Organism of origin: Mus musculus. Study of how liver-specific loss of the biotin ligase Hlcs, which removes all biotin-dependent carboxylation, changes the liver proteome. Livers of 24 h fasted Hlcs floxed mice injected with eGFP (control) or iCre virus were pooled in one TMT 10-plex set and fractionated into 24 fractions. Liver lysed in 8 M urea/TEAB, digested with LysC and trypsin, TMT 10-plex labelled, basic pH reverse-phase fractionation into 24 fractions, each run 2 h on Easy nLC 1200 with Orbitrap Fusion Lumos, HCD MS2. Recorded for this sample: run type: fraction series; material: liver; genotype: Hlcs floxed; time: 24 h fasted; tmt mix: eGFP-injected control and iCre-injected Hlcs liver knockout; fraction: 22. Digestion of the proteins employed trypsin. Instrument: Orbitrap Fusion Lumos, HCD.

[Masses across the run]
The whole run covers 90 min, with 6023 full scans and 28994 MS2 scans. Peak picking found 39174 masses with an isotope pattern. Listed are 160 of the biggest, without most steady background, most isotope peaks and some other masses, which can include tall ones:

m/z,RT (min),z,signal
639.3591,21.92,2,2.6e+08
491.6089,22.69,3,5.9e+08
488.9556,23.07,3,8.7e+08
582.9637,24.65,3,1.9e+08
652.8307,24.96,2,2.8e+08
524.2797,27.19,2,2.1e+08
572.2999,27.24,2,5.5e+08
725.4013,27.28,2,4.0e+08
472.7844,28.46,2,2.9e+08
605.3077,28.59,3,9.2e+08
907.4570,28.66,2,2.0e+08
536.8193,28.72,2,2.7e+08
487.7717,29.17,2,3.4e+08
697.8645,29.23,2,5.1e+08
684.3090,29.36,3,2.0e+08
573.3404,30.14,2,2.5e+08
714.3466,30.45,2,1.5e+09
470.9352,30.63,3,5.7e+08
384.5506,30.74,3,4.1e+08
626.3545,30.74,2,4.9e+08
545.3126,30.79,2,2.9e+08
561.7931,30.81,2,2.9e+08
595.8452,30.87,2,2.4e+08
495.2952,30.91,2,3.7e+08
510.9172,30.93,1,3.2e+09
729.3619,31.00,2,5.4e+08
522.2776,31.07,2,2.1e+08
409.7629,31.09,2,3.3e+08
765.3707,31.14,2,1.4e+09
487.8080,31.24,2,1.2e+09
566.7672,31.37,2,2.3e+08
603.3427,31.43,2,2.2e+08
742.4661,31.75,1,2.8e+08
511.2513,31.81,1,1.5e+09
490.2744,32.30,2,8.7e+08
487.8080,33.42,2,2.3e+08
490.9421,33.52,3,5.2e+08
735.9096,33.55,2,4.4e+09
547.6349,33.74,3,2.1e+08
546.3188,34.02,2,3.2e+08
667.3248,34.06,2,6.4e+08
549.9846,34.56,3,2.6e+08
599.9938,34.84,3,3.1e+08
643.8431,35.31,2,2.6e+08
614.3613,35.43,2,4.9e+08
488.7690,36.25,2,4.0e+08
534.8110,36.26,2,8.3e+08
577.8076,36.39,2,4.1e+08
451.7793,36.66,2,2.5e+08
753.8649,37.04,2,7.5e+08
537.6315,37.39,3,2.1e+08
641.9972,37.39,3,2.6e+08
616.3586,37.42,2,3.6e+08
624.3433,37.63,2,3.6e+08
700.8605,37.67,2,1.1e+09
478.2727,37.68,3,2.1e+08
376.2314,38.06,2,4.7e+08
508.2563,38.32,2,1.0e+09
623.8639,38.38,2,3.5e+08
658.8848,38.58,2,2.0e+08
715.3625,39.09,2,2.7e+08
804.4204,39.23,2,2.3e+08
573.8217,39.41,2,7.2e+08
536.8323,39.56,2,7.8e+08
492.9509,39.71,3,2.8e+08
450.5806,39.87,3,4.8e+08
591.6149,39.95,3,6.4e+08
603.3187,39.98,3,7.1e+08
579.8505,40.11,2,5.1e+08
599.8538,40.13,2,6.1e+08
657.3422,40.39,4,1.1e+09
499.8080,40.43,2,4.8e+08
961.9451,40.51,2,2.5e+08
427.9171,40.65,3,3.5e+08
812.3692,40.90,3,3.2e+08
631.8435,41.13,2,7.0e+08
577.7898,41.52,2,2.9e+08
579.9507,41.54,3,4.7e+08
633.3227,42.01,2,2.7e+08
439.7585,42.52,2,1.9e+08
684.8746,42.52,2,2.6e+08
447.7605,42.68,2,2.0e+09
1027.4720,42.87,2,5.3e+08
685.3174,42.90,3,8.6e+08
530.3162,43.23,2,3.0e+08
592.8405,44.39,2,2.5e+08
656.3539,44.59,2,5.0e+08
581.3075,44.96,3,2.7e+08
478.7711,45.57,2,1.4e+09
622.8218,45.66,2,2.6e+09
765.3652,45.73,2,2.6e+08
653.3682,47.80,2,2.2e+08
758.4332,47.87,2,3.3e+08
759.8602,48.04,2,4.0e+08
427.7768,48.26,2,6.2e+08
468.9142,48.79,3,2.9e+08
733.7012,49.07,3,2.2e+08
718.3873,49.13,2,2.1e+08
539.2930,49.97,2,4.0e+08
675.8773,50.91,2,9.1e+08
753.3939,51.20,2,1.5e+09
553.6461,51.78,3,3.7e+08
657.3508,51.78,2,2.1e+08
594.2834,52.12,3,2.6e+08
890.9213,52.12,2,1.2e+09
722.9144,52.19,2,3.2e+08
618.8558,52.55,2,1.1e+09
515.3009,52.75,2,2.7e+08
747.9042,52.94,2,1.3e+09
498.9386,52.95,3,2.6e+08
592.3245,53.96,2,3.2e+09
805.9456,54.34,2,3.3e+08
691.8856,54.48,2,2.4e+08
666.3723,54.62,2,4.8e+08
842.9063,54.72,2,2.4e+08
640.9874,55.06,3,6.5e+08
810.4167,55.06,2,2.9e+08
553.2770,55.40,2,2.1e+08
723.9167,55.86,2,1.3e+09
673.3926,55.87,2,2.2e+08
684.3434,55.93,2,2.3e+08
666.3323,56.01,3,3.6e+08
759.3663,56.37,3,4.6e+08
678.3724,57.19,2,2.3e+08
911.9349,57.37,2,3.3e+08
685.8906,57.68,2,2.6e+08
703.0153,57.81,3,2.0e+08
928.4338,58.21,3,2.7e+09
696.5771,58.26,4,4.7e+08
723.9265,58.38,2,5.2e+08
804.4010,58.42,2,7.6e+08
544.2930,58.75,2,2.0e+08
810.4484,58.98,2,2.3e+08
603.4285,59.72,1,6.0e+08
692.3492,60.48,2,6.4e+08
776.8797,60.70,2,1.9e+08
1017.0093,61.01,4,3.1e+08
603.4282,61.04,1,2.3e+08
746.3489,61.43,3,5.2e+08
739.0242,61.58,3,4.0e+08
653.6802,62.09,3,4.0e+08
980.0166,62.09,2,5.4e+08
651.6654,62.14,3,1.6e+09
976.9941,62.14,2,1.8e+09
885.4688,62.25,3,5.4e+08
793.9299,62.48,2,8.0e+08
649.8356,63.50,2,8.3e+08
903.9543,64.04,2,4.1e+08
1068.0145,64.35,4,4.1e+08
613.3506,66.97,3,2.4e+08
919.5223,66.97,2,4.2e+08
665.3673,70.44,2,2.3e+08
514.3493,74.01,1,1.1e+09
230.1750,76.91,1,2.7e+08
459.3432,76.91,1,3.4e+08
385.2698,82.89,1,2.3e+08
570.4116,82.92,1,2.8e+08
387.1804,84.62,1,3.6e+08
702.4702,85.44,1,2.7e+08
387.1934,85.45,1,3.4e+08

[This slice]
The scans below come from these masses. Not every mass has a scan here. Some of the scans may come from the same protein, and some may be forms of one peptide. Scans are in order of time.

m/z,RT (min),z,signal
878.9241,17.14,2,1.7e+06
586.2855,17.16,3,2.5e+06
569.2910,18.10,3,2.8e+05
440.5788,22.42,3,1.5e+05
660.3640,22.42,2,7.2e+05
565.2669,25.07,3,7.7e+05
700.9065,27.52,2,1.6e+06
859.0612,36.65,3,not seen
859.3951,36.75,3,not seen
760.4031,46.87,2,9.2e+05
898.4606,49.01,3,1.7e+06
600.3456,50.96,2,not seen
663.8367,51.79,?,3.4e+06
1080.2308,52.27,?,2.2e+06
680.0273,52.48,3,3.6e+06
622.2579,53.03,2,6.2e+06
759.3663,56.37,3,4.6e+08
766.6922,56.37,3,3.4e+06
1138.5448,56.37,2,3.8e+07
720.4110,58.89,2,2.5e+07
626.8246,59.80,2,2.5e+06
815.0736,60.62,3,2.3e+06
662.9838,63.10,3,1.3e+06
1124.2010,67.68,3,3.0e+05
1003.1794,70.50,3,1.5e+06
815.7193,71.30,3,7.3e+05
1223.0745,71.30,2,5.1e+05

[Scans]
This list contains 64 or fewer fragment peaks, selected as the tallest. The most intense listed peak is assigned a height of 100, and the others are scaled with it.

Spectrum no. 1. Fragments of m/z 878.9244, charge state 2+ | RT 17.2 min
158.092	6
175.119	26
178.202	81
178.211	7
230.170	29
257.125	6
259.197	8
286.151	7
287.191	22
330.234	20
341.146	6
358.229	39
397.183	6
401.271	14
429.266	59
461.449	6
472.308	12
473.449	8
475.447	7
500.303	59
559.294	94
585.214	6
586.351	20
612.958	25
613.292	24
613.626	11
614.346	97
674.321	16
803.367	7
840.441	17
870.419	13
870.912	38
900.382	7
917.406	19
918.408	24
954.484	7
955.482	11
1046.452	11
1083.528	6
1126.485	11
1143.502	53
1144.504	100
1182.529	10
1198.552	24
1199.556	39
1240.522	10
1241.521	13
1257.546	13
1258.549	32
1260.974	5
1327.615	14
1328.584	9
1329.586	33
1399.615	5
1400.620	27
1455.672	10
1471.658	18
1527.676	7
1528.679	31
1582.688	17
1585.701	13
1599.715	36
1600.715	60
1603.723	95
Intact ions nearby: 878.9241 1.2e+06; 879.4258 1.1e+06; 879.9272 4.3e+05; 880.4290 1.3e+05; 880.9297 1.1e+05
Peak assignments:
158.092	y(1)-NH3+
175.119	y(1)+
230.170	intact tag
257.125	internal QQ
259.197	a(1)+
286.151	y(2)-NH3+
287.191	b(1)+
330.234	a(2)+
341.146	internal NPE
358.229	b(2)+
401.271	a(3)+
429.266	b(3)+
472.308	a(4)+
500.303	b(4)+
559.294	y(4)+
585.214	internal PENED
586.351	a(5)+
614.346	b(5)+
674.321	y(5)+
803.367	y(6)+
840.441	b(7)+
870.419	prec-NH3++
900.382	y(7)-NH3+
917.406	y(7)+
954.484	b(8)+
1046.452	y(8)+
1083.528	b(9)+
1126.485	y(9)-NH3+
1143.502	y(9)+
1198.552	b(10)+
1240.522	y(10)-NH3+
1241.521	y(10)-NH3+ 13C
1257.546	y(10)+
1328.584	y(11)+
1399.615	y(12)+
Ranked matches:
#1 (+229.16)-GAAANPENEDQQQR (99%)

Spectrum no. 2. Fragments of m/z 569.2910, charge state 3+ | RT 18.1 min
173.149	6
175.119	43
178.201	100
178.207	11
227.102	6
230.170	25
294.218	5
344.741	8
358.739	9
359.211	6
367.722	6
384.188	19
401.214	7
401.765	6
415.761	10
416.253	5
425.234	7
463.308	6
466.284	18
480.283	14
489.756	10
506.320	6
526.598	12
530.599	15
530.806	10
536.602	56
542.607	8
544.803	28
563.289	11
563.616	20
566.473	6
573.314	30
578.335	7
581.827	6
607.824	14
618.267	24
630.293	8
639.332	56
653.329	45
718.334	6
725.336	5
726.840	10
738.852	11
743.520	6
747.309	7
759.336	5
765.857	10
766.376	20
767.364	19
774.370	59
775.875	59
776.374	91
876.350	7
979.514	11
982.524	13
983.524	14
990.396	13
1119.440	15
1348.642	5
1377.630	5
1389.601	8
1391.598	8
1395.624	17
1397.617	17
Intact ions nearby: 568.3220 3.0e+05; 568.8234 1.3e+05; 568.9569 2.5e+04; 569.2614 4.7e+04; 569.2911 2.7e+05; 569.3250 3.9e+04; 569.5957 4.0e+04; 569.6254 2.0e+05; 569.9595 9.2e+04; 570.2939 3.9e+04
Peak assignments:
175.119	y(1)+
230.170	intact tag
294.218	b(1)++
358.739	b(2)++
384.188	y(3)-NH3+
401.214	y(3)+
415.761	b(3)++
480.283	b(4)++
544.803	b(5)++
563.289	prec-H2O+++
563.616	prec-NH3+++
573.314	b(6)++
618.267	y(5)+
653.329	b(7)++
747.309	y(6)+
766.376	b(9)++
876.350	y(7)+
990.396	y(8)+
1119.440	y(9)+
Ranked matches:
#1 (+229.16)-K(+229.16)ENEEGC(+57.02)PER (99%)

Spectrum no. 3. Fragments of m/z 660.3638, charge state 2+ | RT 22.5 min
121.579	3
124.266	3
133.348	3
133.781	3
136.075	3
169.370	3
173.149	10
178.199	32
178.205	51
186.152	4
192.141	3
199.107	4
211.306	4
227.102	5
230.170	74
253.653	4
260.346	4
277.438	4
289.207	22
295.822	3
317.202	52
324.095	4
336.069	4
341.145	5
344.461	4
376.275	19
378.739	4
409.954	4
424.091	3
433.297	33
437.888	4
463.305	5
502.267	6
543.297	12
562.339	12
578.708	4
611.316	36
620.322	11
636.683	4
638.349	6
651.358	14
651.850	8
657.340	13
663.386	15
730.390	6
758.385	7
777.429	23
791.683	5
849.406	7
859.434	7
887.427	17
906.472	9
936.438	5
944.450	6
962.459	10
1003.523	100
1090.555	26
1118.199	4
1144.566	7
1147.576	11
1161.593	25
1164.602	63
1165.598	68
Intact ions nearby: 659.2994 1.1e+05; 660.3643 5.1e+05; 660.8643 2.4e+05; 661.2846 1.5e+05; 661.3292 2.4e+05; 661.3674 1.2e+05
Peak assignments:
230.170	intact tag
289.207	a(1)+
317.202	b(1)+
341.145	internal PEN
376.275	y(1)+
433.297	y(2)+
502.267	y(7)++
543.297	b(3)+
562.339	y(3)+
651.358	prec-H2O++
651.850	prec-NH3++
657.340	b(4)+
663.386	y(4)+
730.390	a(5)+
758.385	b(5)+
777.429	y(5)+
859.434	a(6)+
887.427	b(6)+
906.472	y(6)+
944.450	b(7)+
1003.523	y(7)+
Ranked matches:
#1 (+229.16)-SPENTEGK(+229.16) (99%)

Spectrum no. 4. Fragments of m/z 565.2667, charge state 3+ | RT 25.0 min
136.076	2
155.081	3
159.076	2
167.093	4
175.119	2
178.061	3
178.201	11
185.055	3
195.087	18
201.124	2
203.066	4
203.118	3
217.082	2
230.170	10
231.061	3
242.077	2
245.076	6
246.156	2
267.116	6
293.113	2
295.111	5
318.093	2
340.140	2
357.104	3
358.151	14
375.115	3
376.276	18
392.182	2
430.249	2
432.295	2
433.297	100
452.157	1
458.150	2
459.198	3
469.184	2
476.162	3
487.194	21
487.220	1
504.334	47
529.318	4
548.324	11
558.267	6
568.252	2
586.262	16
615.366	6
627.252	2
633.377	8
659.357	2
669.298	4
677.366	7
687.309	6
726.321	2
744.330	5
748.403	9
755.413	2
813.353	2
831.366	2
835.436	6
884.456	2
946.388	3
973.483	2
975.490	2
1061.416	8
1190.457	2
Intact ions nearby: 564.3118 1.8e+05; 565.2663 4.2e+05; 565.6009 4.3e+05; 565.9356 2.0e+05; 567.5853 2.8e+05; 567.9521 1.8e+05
Peak assignments:
136.076	Imm-Y
159.076	internal TG
167.093	a(2)+
185.055	internal SD-H2O
195.087	b(2)+
201.124	internal VT
203.066	internal SD
217.082	internal DE-CO
230.170	intact tag
231.061	internal DD
245.076	internal DE
293.113	internal YE
318.093	internal SDD
340.140	b(3)-H2O+
358.151	b(3)+
375.115	internal GSDD
376.276	y(1)+
392.182	internal YEV
433.297	y(2)+
459.198	a(4)+
469.184	b(4)-H2O+
487.194	b(4)+
504.334	y(3)+
558.267	a(5)+
568.252	b(5)-H2O+
586.262	b(5)+
615.366	y(4)-H2O+
633.377	y(4)+
669.298	b(6)-H2O+
687.309	b(6)+
726.321	b(7)-H2O+
744.330	b(7)+
748.403	y(5)+
813.353	b(8)-H2O+
831.366	b(8)+
946.388	b(9)+
1061.416	b(10)+
1190.457	b(11)+
Ranked matches:
#1 GHYEVTGSDDEAGK(+229.16) (99%)

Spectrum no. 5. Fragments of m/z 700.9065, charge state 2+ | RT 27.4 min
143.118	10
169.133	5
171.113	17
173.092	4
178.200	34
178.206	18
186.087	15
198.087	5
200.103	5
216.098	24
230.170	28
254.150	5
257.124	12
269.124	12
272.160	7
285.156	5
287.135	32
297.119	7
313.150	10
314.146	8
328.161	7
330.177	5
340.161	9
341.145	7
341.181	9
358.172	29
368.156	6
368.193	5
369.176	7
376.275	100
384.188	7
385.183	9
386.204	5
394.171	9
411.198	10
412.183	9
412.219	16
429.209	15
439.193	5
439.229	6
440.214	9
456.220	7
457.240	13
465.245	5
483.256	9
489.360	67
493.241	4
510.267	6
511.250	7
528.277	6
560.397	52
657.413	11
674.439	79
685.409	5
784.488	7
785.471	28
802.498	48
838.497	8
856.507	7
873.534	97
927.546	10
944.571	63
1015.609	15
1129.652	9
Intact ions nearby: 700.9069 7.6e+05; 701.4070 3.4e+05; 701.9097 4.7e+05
Peak assignments:
143.118	a(2)+
171.113	b(2)+
173.092	internal AT
186.087	internal NA
198.087	internal TN-H2O
200.103	internal AQ
216.098	internal TN
230.170	intact tag
254.150	b(3)-H2O+
257.124	internal NAA
269.124	internal ATN-H2O
272.160	b(3)+
287.135	internal ATN
314.146	internal AQN
328.161	internal NAAA
358.172	internal ATNA
368.193	b(4)-H2O+
369.176	b(4)-NH3+
376.275	y(1)+
385.183	internal AAQN
386.204	b(4)+
439.229	b(5)-H2O+
440.214	b(5)-NH3+
457.240	b(5)+
489.360	y(2)+
510.267	b(6)-H2O+
511.250	b(6)-NH3+
528.277	b(6)+
560.397	y(3)+
657.413	y(4)-NH3+
674.439	y(4)+
785.471	y(5)-NH3+
802.498	y(5)+
856.507	y(6)-NH3+
873.534	y(6)+
927.546	y(7)-NH3+
944.571	y(7)+
1015.609	y(8)+
1129.652	y(9)+
Ranked matches:
#1 VATNAAAQNAIK(+229.16) (99%)

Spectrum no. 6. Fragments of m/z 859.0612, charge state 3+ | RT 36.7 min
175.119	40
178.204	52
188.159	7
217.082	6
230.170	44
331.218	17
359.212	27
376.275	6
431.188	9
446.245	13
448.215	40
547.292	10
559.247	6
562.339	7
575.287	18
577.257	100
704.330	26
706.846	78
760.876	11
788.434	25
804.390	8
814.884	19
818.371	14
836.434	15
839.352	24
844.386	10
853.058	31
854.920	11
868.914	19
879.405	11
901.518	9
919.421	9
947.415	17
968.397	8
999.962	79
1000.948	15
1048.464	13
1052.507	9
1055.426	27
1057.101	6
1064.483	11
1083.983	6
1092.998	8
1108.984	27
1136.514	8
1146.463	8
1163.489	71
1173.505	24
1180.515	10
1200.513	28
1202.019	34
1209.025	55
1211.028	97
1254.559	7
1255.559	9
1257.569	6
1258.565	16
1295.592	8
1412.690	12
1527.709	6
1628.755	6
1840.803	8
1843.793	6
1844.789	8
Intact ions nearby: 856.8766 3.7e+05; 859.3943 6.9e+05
Peak assignments:
175.119	y(1)+
217.082	internal SE
230.170	intact tag
331.218	a(1)+
359.212	b(1)+
431.188	y(4)-NH3+
446.245	b(2)+
448.215	y(4)+
547.292	a(3)+
559.247	y(5)-H2O+
575.287	b(3)+
577.257	y(5)+
704.330	b(4)+
706.846	y(10)++
760.876	b(9)++
804.390	b(10)++
814.884	y(12)++
818.371	b(5)+
839.352	y(7)+
853.058	prec-H2O+++
868.914	b(11)++
879.405	y(13)++
919.421	a(6)+
947.415	b(6)+
968.397	y(8)+
999.962	b(13)++
1000.948	y(15)++
1048.464	b(7)+
1055.426	y(9)+
1064.483	b(14)++
1083.983	b(15)-H2O++
1092.998	b(15)++
1108.984	y(17)++
1136.514	b(16)++
1146.463	b(8)-NH3+
1163.489	b(8)+
1412.690	y(10)+
1527.709	y(11)+
1628.755	y(12)+
Ranked matches:
#1 (+229.16)-ESEENETDK(+229.16)SEFDEGSER (99%)

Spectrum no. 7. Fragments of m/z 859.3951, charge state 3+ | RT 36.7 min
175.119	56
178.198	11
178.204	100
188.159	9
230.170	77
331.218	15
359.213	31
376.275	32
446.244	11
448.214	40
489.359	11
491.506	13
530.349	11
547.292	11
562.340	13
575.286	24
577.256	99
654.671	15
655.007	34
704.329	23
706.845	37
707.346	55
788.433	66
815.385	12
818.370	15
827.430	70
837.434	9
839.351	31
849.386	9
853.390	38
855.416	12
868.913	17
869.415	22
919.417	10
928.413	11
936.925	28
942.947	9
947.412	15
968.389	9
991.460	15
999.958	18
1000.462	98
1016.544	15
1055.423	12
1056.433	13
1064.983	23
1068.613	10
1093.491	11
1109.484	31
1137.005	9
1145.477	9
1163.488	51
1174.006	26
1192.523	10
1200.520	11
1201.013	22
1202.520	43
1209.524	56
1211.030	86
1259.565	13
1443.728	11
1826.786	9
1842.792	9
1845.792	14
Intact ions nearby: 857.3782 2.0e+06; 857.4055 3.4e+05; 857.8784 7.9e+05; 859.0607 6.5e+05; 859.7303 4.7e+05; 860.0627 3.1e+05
Peak assignments:
175.119	y(1)+
230.170	intact tag
331.218	a(1)+
359.213	b(1)+
446.244	b(2)+
448.214	y(4)+
547.292	a(3)+
575.286	b(3)+
577.256	y(5)+
704.329	b(4)+
706.845	y(10)++
707.346	y(10)++ 13C
818.370	b(5)+
839.351	y(7)+
853.390	prec-NH3+++
868.913	b(11)++
869.415	b(11)++ 13C
919.417	a(6)+
947.412	b(6)+
968.389	y(8)+
999.958	b(13)++
1000.462	b(13)++ 13C
1055.423	y(9)+
1056.433	y(9)+ 13C
1145.477	b(8)-H2O+
1163.488	b(8)+
1192.523	b(17)-NH3++
Ranked matches:
#1 (+229.16)-ESEENETDK(+229.16)SEFDEGSER with an M+1 precursor (99%)

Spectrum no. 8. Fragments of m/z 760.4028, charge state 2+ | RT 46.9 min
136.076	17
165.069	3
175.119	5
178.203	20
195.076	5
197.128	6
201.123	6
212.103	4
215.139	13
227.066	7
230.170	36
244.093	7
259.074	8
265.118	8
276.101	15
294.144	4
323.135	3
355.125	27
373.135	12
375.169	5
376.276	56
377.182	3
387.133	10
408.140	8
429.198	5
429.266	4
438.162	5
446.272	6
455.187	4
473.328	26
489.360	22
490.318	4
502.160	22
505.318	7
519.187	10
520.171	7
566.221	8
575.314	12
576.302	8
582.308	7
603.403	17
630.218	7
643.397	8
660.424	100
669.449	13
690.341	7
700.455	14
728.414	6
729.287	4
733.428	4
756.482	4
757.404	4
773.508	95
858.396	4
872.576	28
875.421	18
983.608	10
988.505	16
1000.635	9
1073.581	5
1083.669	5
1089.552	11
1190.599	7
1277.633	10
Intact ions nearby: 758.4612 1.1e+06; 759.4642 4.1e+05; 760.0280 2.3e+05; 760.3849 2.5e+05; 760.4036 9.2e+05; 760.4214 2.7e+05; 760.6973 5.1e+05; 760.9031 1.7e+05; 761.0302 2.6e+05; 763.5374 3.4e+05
Peak assignments:
227.066	b(2)-H2O+
230.170	intact tag
244.093	internal DQ
276.101	internal QM(+15.99)
355.125	b(3)-H2O+
373.135	b(3)+
375.169	internal M(+15.99)QV
376.276	y(1)+
489.360	y(2)+
502.160	b(4)-H2O+
519.187	internal DQM(+15.99)Q
520.171	b(4)+
603.403	y(3)+
630.218	b(5)-H2O+
643.397	y(4)-NH3+
660.424	y(4)+
729.287	b(6)-H2O+
756.482	y(5)-NH3+
773.508	y(5)+
872.576	y(6)+
983.608	y(7)-NH3+
1000.635	y(7)+
1083.669	y(8)-CH4SO+
Ranked matches:
#1 EDQM(+15.99)QVIGNLK(+229.16) (99%)

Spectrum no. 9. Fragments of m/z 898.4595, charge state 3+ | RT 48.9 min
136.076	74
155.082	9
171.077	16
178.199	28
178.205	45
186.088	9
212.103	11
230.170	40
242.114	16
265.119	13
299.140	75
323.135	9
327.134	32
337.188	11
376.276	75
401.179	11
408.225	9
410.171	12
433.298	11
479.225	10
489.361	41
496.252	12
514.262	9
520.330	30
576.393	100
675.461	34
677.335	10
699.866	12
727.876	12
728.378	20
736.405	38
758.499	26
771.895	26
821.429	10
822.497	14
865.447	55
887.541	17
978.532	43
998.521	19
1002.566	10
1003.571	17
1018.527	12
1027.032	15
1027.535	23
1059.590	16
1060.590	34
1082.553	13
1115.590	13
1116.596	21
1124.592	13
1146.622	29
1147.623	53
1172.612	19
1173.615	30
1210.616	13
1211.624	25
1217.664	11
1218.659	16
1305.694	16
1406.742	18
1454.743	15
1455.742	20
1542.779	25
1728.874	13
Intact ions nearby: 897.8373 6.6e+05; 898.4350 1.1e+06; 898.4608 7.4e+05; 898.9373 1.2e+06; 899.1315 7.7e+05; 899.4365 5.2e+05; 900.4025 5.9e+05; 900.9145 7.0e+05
Peak assignments:
212.103	internal GPG
230.170	intact tag
242.114	internal SGP
327.134	b(4)-NH3+
376.276	y(1)+
401.179	b(5)+
433.298	y(2)+
496.252	b(6)-H2O+
514.262	b(6)+
520.330	y(3)+
727.876	y(12)++
728.378	y(12)++ 13C
736.405	y(5)+
865.447	y(6)+
978.532	y(7)+
1115.590	y(8)+
1172.612	y(9)+
1454.743	y(12)+
1455.742	y(12)+ 13C
Ranked matches:
#1 GGQTGLQGPGLSVSGPQGHLESESGK(+229.16) (90%)

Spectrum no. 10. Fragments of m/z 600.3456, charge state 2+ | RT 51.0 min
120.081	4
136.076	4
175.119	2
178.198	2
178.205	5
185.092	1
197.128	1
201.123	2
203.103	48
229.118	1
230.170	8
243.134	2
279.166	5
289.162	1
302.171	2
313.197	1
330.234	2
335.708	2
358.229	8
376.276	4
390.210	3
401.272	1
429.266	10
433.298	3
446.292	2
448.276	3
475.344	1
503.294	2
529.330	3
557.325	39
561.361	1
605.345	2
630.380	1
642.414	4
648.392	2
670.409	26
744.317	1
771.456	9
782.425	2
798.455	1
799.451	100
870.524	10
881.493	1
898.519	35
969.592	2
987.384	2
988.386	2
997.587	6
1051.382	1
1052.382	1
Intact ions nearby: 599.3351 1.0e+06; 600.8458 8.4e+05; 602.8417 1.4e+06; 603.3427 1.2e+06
Peak assignments:
185.092	y(2)-H2O+
197.128	internal VP
201.123	internal EV-CO
203.103	y(2)+
229.118	internal EV
230.170	intact tag
243.134	internal IE
302.171	y(3)+
330.234	a(1)+
358.229	b(1)+
401.272	a(2)+
429.266	b(2)+
529.330	a(3)+
557.325	b(3)+
642.414	a(4)+
670.409	b(4)+
771.456	a(5)+
782.425	b(5)-NH3+
799.451	b(5)+
870.524	a(6)+
881.493	b(6)-NH3+
898.519	b(6)+
969.592	a(7)+
997.587	b(7)+
Ranked matches:
#1 (+229.16)-QAQIEVVPS (99%)

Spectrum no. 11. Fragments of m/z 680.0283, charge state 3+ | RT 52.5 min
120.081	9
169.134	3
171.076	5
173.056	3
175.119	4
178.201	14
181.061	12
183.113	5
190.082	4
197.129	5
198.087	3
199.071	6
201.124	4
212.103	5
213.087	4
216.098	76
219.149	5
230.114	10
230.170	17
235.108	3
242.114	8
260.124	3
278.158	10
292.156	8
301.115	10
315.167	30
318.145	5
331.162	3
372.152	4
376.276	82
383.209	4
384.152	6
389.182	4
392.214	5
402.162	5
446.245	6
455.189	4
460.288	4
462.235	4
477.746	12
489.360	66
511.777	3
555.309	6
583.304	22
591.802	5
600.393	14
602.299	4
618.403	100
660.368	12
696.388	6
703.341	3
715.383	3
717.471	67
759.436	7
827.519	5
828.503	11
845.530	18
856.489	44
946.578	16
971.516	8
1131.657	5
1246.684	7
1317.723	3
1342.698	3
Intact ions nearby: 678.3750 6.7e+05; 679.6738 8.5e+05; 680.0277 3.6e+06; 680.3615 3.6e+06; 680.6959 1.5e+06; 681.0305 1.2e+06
Peak assignments:
175.119	y(1)+
230.170	intact tag
292.156	b(3)++
383.209	b(5)-H2O++
392.214	b(5)++
446.245	b(2)+
460.288	y(4)+
477.746	b(7)++
555.309	a(3)+
583.304	b(3)+
591.802	b(9)++
660.368	y(6)+
696.388	b(4)+
759.436	y(7)+
856.489	y(8)+
971.516	y(9)+
1342.698	y(13)+
Ranked matches:
#1 (+229.16)-ESHLSNGLDPVAETAIR (99%)

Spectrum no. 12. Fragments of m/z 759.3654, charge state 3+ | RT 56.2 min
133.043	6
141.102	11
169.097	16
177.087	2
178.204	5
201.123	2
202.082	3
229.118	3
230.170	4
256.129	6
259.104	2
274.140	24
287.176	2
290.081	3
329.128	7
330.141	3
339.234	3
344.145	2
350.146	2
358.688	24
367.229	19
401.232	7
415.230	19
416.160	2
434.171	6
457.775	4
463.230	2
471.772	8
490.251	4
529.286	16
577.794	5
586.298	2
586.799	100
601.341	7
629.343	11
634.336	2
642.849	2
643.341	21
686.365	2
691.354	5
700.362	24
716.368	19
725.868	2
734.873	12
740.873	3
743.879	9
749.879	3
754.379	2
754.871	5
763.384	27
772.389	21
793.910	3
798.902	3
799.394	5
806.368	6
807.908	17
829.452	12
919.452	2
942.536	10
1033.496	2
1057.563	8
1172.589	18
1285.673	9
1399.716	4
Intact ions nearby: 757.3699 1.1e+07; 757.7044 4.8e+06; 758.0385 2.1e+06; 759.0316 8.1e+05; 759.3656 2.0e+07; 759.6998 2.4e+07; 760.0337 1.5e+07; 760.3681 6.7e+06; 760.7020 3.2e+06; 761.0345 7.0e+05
Peak assignments:
133.043	Imm-C(cam)
141.102	internal PA-CO
169.097	internal PA
177.087	y(2)+
201.123	internal DI-CO
202.082	internal NS
229.118	internal DI
230.170	intact tag
256.129	y(3)-H2O+
259.104	internal NSG
274.140	y(3)+
290.081	internal EC(+57.02)
329.128	internal C(+57.02)PA
330.141	internal NSGA
339.234	a(1)+
344.145	internal IDD
350.146	internal PHD
358.688	b(4)++
367.229	b(1)+
415.230	b(5)++
416.160	y(4)-H2O+
434.171	y(4)+
463.230	internal PHDI
471.772	b(6)++
529.286	b(7)++
577.794	b(8)-H2O++
586.799	b(8)++
601.341	b(3)+
634.336	b(9)-H2O++
643.341	b(9)++
691.354	b(10)-H2O++
700.362	b(10)++
716.368	b(4)+
734.873	b(11)-H2O++
743.879	b(11)++
763.384	b(12)-H2O++
772.389	b(12)++
798.902	b(13)-H2O++
799.394	b(13)-NH3++
807.908	b(13)++
829.452	b(5)+
942.536	b(6)+
1057.563	b(7)+
1172.589	b(8)+
1285.673	b(9)+
1399.716	b(10)+
Ranked matches:
#1 (+229.16)-HPHDIIDDINSGAVEC(+57.02)PAS (99%)

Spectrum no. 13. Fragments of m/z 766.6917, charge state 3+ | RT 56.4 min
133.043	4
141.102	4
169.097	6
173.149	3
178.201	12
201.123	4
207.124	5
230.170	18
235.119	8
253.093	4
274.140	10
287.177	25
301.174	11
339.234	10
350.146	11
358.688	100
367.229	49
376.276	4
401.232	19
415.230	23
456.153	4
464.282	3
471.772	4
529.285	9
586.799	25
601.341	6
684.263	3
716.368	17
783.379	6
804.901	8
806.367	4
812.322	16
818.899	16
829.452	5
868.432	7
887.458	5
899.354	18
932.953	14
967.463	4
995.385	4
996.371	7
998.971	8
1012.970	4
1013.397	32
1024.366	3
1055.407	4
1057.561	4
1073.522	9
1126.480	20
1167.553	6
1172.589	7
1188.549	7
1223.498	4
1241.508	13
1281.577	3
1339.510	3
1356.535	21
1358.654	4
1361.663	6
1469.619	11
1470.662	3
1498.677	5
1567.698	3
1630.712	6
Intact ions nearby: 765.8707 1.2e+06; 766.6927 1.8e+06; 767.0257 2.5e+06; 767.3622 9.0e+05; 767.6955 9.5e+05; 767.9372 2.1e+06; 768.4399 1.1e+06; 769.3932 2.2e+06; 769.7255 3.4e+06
Peak assignments: nothing assigned
Ranked matches: no peptide assigned

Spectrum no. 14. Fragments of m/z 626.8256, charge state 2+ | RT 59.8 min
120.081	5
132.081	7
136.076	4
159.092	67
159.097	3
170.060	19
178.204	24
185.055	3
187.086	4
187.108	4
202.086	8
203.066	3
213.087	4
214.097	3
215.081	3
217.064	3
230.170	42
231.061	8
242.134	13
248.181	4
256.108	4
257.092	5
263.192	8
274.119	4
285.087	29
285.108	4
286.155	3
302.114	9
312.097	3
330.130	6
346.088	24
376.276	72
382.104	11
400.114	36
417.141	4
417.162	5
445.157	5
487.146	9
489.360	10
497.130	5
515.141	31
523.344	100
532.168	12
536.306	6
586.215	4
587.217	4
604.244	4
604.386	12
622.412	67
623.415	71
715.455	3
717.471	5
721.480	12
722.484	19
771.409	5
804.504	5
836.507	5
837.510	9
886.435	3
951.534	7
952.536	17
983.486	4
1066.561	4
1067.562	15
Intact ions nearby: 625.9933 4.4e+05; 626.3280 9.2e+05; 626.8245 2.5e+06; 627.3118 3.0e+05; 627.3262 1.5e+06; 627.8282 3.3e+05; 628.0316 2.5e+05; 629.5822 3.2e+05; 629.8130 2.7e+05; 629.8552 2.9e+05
Peak assignments:
120.081	Imm-F
159.092	Imm-W
203.066	internal DD-CO
230.170	intact tag
231.061	internal DD
274.119	a(2)+
302.114	b(2)+
330.130	internal DDV
346.088	internal DDD
376.276	y(1)+
417.141	b(3)+
445.157	internal DDDV
523.344	y(2)+
532.168	b(4)+
622.412	y(3)+
721.480	y(4)+
836.507	y(5)+
951.534	y(6)+
1066.561	y(7)+
Ranked matches:
#1 WDDDVVFK(+229.16) (99%)

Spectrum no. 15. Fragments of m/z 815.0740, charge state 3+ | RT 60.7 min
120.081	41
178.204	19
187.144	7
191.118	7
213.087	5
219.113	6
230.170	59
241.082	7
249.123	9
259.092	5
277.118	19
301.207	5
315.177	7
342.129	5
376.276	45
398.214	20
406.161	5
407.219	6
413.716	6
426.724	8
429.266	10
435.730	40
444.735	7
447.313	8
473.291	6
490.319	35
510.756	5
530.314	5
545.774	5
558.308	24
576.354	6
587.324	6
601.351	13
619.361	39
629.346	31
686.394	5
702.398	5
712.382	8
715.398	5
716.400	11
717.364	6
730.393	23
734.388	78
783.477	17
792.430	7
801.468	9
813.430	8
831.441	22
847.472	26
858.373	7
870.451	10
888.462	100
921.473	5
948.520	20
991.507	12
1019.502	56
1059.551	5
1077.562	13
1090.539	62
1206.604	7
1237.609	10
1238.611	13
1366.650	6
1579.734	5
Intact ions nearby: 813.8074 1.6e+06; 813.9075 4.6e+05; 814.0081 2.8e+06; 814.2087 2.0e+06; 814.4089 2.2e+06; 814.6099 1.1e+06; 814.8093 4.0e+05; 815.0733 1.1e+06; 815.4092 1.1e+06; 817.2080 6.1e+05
Peak assignments:
120.081	Imm-F
191.118	internal AF-CO
219.113	internal AF
230.170	intact tag
241.082	internal EE-H2O
249.123	internal FE-CO
259.092	internal EE
277.118	internal FE
301.207	b(1)+
376.276	y(1)+
406.161	internal FEE
429.266	b(2)+
473.291	y(2)-NH3+
490.319	y(2)+
530.314	a(3)+
558.308	b(3)+
601.351	y(3)-H2O+
619.361	y(3)+
629.346	b(4)+
702.398	a(5)+
712.382	b(5)-H2O+
717.364	y(4)-NH3+
730.393	b(5)+
734.388	y(4)+
813.430	b(6)-H2O+
831.441	b(6)+
847.472	y(5)+
870.451	b(7)-H2O+
888.462	b(7)+
948.520	y(6)+
991.507	a(8)+
1019.502	b(8)+
1059.551	y(7)-H2O+
1077.562	y(7)+
1090.539	b(9)+
1206.604	y(8)+
1237.609	b(10)+
1238.611	b(10)+ 13C
1366.650	b(11)+
Ranked matches:
#1 (+229.16)-AQEATTGMAFEETIDENK(+229.16) (99%)

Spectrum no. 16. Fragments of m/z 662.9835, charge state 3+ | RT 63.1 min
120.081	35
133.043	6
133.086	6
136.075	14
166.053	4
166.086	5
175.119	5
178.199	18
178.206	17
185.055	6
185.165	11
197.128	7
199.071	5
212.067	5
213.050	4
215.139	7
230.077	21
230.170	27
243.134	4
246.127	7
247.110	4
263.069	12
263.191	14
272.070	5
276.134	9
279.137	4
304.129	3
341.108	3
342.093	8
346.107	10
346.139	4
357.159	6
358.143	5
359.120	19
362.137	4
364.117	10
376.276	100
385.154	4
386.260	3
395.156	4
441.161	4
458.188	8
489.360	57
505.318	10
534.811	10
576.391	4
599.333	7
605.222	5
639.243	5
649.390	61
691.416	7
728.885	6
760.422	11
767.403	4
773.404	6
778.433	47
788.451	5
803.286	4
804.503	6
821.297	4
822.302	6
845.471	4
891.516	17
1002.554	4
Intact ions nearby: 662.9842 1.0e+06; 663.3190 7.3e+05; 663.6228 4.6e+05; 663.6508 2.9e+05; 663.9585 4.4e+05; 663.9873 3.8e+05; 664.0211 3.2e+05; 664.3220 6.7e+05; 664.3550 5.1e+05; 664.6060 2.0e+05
Peak assignments:
120.081	Imm-F
133.043	Imm-C(cam)
212.067	b(2)-H2O+
213.050	b(2)-NH3+
215.139	internal IE-CO
230.077	b(2)+
230.170	intact tag
243.134	internal IE
247.110	internal VM(+15.99)
263.069	internal M(+15.99)D
276.134	internal FQ
341.108	b(3)-H2O+
342.093	b(3)-NH3+
346.107	internal M(+15.99)DT-H2O
359.120	b(3)+
362.137	internal VM(+15.99)D
364.117	internal M(+15.99)DT
376.276	y(1)+
441.161	b(4)-NH3+
458.188	b(4)+
489.360	y(2)+
605.222	b(5)+
649.390	y(3)+
760.422	y(4)-H2O+
778.433	y(4)+
803.286	b(7)-H2O+
821.297	b(7)+
891.516	y(5)+
1002.554	y(6)-NH3+
Ranked matches:
#1 DNEVM(+15.99)DTFQIEC(+57.02)LK(+229.16) (99%)

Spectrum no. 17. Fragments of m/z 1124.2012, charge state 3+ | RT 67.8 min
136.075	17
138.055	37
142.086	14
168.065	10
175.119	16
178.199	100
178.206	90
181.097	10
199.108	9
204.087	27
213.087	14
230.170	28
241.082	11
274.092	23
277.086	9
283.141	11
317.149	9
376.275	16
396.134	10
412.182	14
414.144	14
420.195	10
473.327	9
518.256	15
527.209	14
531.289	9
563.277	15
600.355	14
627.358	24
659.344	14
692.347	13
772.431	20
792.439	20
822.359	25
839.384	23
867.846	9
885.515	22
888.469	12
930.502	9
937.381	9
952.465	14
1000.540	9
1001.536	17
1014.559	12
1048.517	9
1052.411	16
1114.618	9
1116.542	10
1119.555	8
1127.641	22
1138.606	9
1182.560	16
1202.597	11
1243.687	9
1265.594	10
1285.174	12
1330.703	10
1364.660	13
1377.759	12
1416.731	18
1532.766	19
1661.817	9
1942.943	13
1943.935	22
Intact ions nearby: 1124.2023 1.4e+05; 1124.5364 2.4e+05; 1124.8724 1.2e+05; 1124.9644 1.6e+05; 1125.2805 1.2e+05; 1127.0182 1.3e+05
Peak assignments:
175.119	y(1)+
230.170	intact tag
531.289	y(4)+
659.344	y(5)+
772.431	y(6)+
839.384	b(5)+
885.515	y(7)+
952.465	b(6)+
1014.559	y(8)+
1127.641	y(9)+
1182.560	b(8)+
1265.594	b(9)-CH4SO+
1364.660	b(10)-CH4SO+
1416.731	y(12)+
1942.943	y(17)+
1943.935	y(17)+ 13C
Ranked matches:
#1 (+229.16)-VMSEM(+31.99)LTEM(+15.99)VPGQEDSSDLELLQELNR (20%)
#2 (+229.16)-VM(+31.99)SEMLTEM(+15.99)VPGQEDSSDLELLQELNR (15%)
The site of the modification is ambiguous.

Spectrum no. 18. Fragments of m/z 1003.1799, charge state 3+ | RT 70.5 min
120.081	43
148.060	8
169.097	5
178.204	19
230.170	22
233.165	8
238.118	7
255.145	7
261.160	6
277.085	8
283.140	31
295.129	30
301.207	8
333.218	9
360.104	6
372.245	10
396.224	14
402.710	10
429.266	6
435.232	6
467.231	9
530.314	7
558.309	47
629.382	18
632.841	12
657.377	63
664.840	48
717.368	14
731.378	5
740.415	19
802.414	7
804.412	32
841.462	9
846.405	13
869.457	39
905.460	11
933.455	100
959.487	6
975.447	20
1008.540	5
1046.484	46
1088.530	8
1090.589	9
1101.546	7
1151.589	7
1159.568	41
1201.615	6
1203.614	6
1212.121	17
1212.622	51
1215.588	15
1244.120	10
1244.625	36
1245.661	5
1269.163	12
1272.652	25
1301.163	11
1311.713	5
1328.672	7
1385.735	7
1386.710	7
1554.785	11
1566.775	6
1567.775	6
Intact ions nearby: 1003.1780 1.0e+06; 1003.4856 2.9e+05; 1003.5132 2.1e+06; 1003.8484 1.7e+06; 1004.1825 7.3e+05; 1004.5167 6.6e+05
Peak assignments:
120.081	Imm-F
148.060	y(1)+
230.170	intact tag
283.140	internal PAN
295.129	y(2)+
301.207	b(1)+
360.104	internal DED
372.245	b(2)+
396.224	internal PANL
429.266	b(3)+
530.314	a(4)+
558.309	b(4)+
629.382	a(5)+
657.377	b(5)+
731.378	internal EEK(+229.16)D
740.415	b(6)-CH4SO+
804.412	b(6)+
869.457	b(7)-CH4SO+
905.460	a(7)+
933.455	b(7)+
1101.546	b(9)+
1151.589	b(10)-CH4SO+
1215.588	b(10)+
1244.120	b(19)++
1328.672	b(11)+
1566.775	y(11)+
1567.775	y(11)+ 13C
Ranked matches:
#1 (+229.16)-AAGEVM(+15.99)EPANLLAEEK(+229.16)DEDLLFE (99%)

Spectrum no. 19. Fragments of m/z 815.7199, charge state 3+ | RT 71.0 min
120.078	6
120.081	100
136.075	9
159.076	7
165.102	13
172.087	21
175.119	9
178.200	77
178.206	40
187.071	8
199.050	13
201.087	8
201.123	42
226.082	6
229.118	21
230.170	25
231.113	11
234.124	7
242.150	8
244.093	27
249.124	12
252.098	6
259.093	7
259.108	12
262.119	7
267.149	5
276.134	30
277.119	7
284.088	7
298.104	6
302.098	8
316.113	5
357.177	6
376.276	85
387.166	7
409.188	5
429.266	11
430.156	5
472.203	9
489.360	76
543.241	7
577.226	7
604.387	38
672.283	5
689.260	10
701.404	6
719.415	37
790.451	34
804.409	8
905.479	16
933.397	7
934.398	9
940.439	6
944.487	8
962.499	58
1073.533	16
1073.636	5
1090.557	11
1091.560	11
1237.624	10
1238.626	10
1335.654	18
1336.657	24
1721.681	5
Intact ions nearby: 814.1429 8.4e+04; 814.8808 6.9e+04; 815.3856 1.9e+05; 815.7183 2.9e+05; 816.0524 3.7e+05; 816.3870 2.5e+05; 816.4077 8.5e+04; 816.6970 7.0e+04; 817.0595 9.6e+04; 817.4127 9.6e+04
Peak assignments:
120.081	Imm-F
159.076	internal DA-CO
187.071	internal DA
201.087	internal AE
201.123	a(2)+
229.118	b(2)+
230.170	intact tag
234.124	internal NF-CO
242.150	internal LQ
244.093	internal QD
262.119	internal NF
276.134	internal FQ
298.104	internal DAE-H2O
302.098	internal DAD
316.113	internal DAE
357.177	b(3)+
376.276	y(1)+
409.188	internal NFF
430.156	internal DAEN
472.203	b(4)+
489.360	y(2)+
543.241	b(5)+
604.387	y(3)+
672.283	b(6)+
701.404	y(4)-H2O+
719.415	y(4)+
790.451	y(5)+
905.479	y(6)+
933.397	b(8)+
944.487	y(7)-H2O+
962.499	y(7)+
1073.533	y(8)-NH3+
1090.557	y(8)+
1091.560	y(8)+ 13C
1237.624	y(9)+
1238.626	y(9)+ 13C
Ranked matches:
#1 DLQDAENFFQFQGDADDLK(+229.16) (99%)

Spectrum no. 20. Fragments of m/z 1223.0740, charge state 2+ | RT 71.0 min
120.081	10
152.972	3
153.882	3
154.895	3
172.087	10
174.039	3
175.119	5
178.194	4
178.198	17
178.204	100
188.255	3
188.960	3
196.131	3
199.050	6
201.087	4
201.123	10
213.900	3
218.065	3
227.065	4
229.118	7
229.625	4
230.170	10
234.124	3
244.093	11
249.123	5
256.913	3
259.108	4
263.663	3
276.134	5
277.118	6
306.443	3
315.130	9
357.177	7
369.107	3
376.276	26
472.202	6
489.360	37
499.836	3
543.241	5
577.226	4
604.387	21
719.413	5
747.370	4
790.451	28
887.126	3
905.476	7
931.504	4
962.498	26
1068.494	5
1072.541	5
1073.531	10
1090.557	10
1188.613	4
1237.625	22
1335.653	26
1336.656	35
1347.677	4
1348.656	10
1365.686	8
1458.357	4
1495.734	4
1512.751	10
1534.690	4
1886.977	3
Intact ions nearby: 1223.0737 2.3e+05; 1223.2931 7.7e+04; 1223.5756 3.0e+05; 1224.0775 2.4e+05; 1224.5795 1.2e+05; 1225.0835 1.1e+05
Same neutral mass as scan 19, at another charge and at about the same time. Shared peaks include that scan's y(2)+, y(3)+, y(4)+, y(5)+, y(6)+, y(7)+, y(8)+ and y(9)+.
Peak assignments:
120.081	Imm-F
201.087	internal AE
201.123	a(2)+
229.118	b(2)+
230.170	intact tag
244.093	internal QD
276.134	internal FQ
315.130	internal QDA
357.177	b(3)+
376.276	y(1)+
472.202	b(4)+
489.360	y(2)+
543.241	b(5)+
604.387	y(3)+
719.413	y(4)+
790.451	y(5)+
905.476	y(6)+
962.498	y(7)+
1072.541	y(8)-H2O+
1073.531	y(8)-NH3+
1090.557	y(8)+
1237.625	y(9)+
1347.677	y(10)-H2O+
1348.656	y(10)-NH3+
1365.686	y(10)+
1495.734	y(11)-NH3+
1512.751	y(11)+
Ranked matches:
#1 DLQDAENFFQFQGDADDLK(+229.16) (99%)

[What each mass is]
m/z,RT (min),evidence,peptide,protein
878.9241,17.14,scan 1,(+229.16)-GAAANPENEDQQQR,Tln2
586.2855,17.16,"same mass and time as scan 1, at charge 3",(+229.16)-GAAANPENEDQQQR,Tln2
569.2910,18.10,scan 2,(+229.16)-K(+229.16)ENEEGC(+57.02)PER,Htatsf1
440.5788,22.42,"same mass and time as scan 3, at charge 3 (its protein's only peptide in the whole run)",(+229.16)-SPENTEGK(+229.16),Hmgn3 (rests on one peptide)
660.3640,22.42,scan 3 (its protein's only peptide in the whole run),(+229.16)-SPENTEGK(+229.16),Hmgn3 (rests on one peptide)
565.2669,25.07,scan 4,GHYEVTGSDDEAGK(+229.16),Ahnak
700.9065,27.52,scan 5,VATNAAAQNAIK(+229.16),Tln2
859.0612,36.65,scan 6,(+229.16)-ESEENETDK(+229.16)SEFDEGSER,Htatsf1
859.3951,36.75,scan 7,(+229.16)-ESEENETDK(+229.16)SEFDEGSER with an M+1 precursor,Htatsf1
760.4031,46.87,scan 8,EDQM(+15.99)QVIGNLK(+229.16),Tln2
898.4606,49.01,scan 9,GGQTGLQGPGLSVSGPQGHLESESGK(+229.16),Ahnak
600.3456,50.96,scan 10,(+229.16)-QAQIEVVPS,Rpl12
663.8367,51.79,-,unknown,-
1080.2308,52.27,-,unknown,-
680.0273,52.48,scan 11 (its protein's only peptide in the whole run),(+229.16)-ESHLSNGLDPVAETAIR,C2cd2l (rests on one peptide)
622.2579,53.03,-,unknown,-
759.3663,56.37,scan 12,(+229.16)-HPHDIIDDINSGAVEC(+57.02)PAS,Rpl12
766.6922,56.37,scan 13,unknown,-
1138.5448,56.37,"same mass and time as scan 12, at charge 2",(+229.16)-HPHDIIDDINSGAVEC(+57.02)PAS,Rpl12
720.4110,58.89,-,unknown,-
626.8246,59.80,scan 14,WDDDVVFK(+229.16),Cwc15
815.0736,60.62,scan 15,(+229.16)-AQEATTGMAFEETIDENK(+229.16),Htatsf1
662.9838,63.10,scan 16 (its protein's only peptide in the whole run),DNEVM(+15.99)DTFQIEC(+57.02)LK(+229.16),Masp1 (rests on one peptide)
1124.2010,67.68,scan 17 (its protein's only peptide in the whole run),(+229.16)-VMSEM(+31.99)LTEM(+15.99)VPGQEDSSDLELLQELNR (only a guess),"Tom1l2, if the peptide is right (rests on one peptide)"
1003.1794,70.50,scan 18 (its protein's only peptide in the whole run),(+229.16)-AAGEVM(+15.99)EPANLLAEEK(+229.16)DEDLLFE,Atp6v1d (rests on one peptide)
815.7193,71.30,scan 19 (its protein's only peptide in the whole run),DLQDAENFFQFQGDADDLK(+229.16),Sptb (rests on one peptide)
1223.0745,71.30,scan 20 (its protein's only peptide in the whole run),DLQDAENFFQFQGDADDLK(+229.16),Sptb (rests on one peptide)

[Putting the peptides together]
- Scans 1, 5 and 8: 3 peptides of Talin-2 (Tln2, Q71LX4). These scans cover residues 880-893, 903-914 and 1299-1309 of its 2375 residues.
- Scans 2, 6, 7 and 15: 3 peptides of 17S U2 SnRNP complex component HTATSF1 (Htatsf1, Q8BGC0). These scans cover residues 414-431, 471-480 and 589-606 of its 757 residues.
- Scans 4 and 9: 2 peptides of AHNAK nucleoprotein (Ahnak, E9Q616). These scans cover residues 5403-5428 and 5600-5613 of its 5656 residues.
- Scans 10 and 12: 2 peptides of Large ribosomal subunit protein uL11 (Rpl12, P35979). These scans cover residues 68-76 and 147-165 of its 165 residues.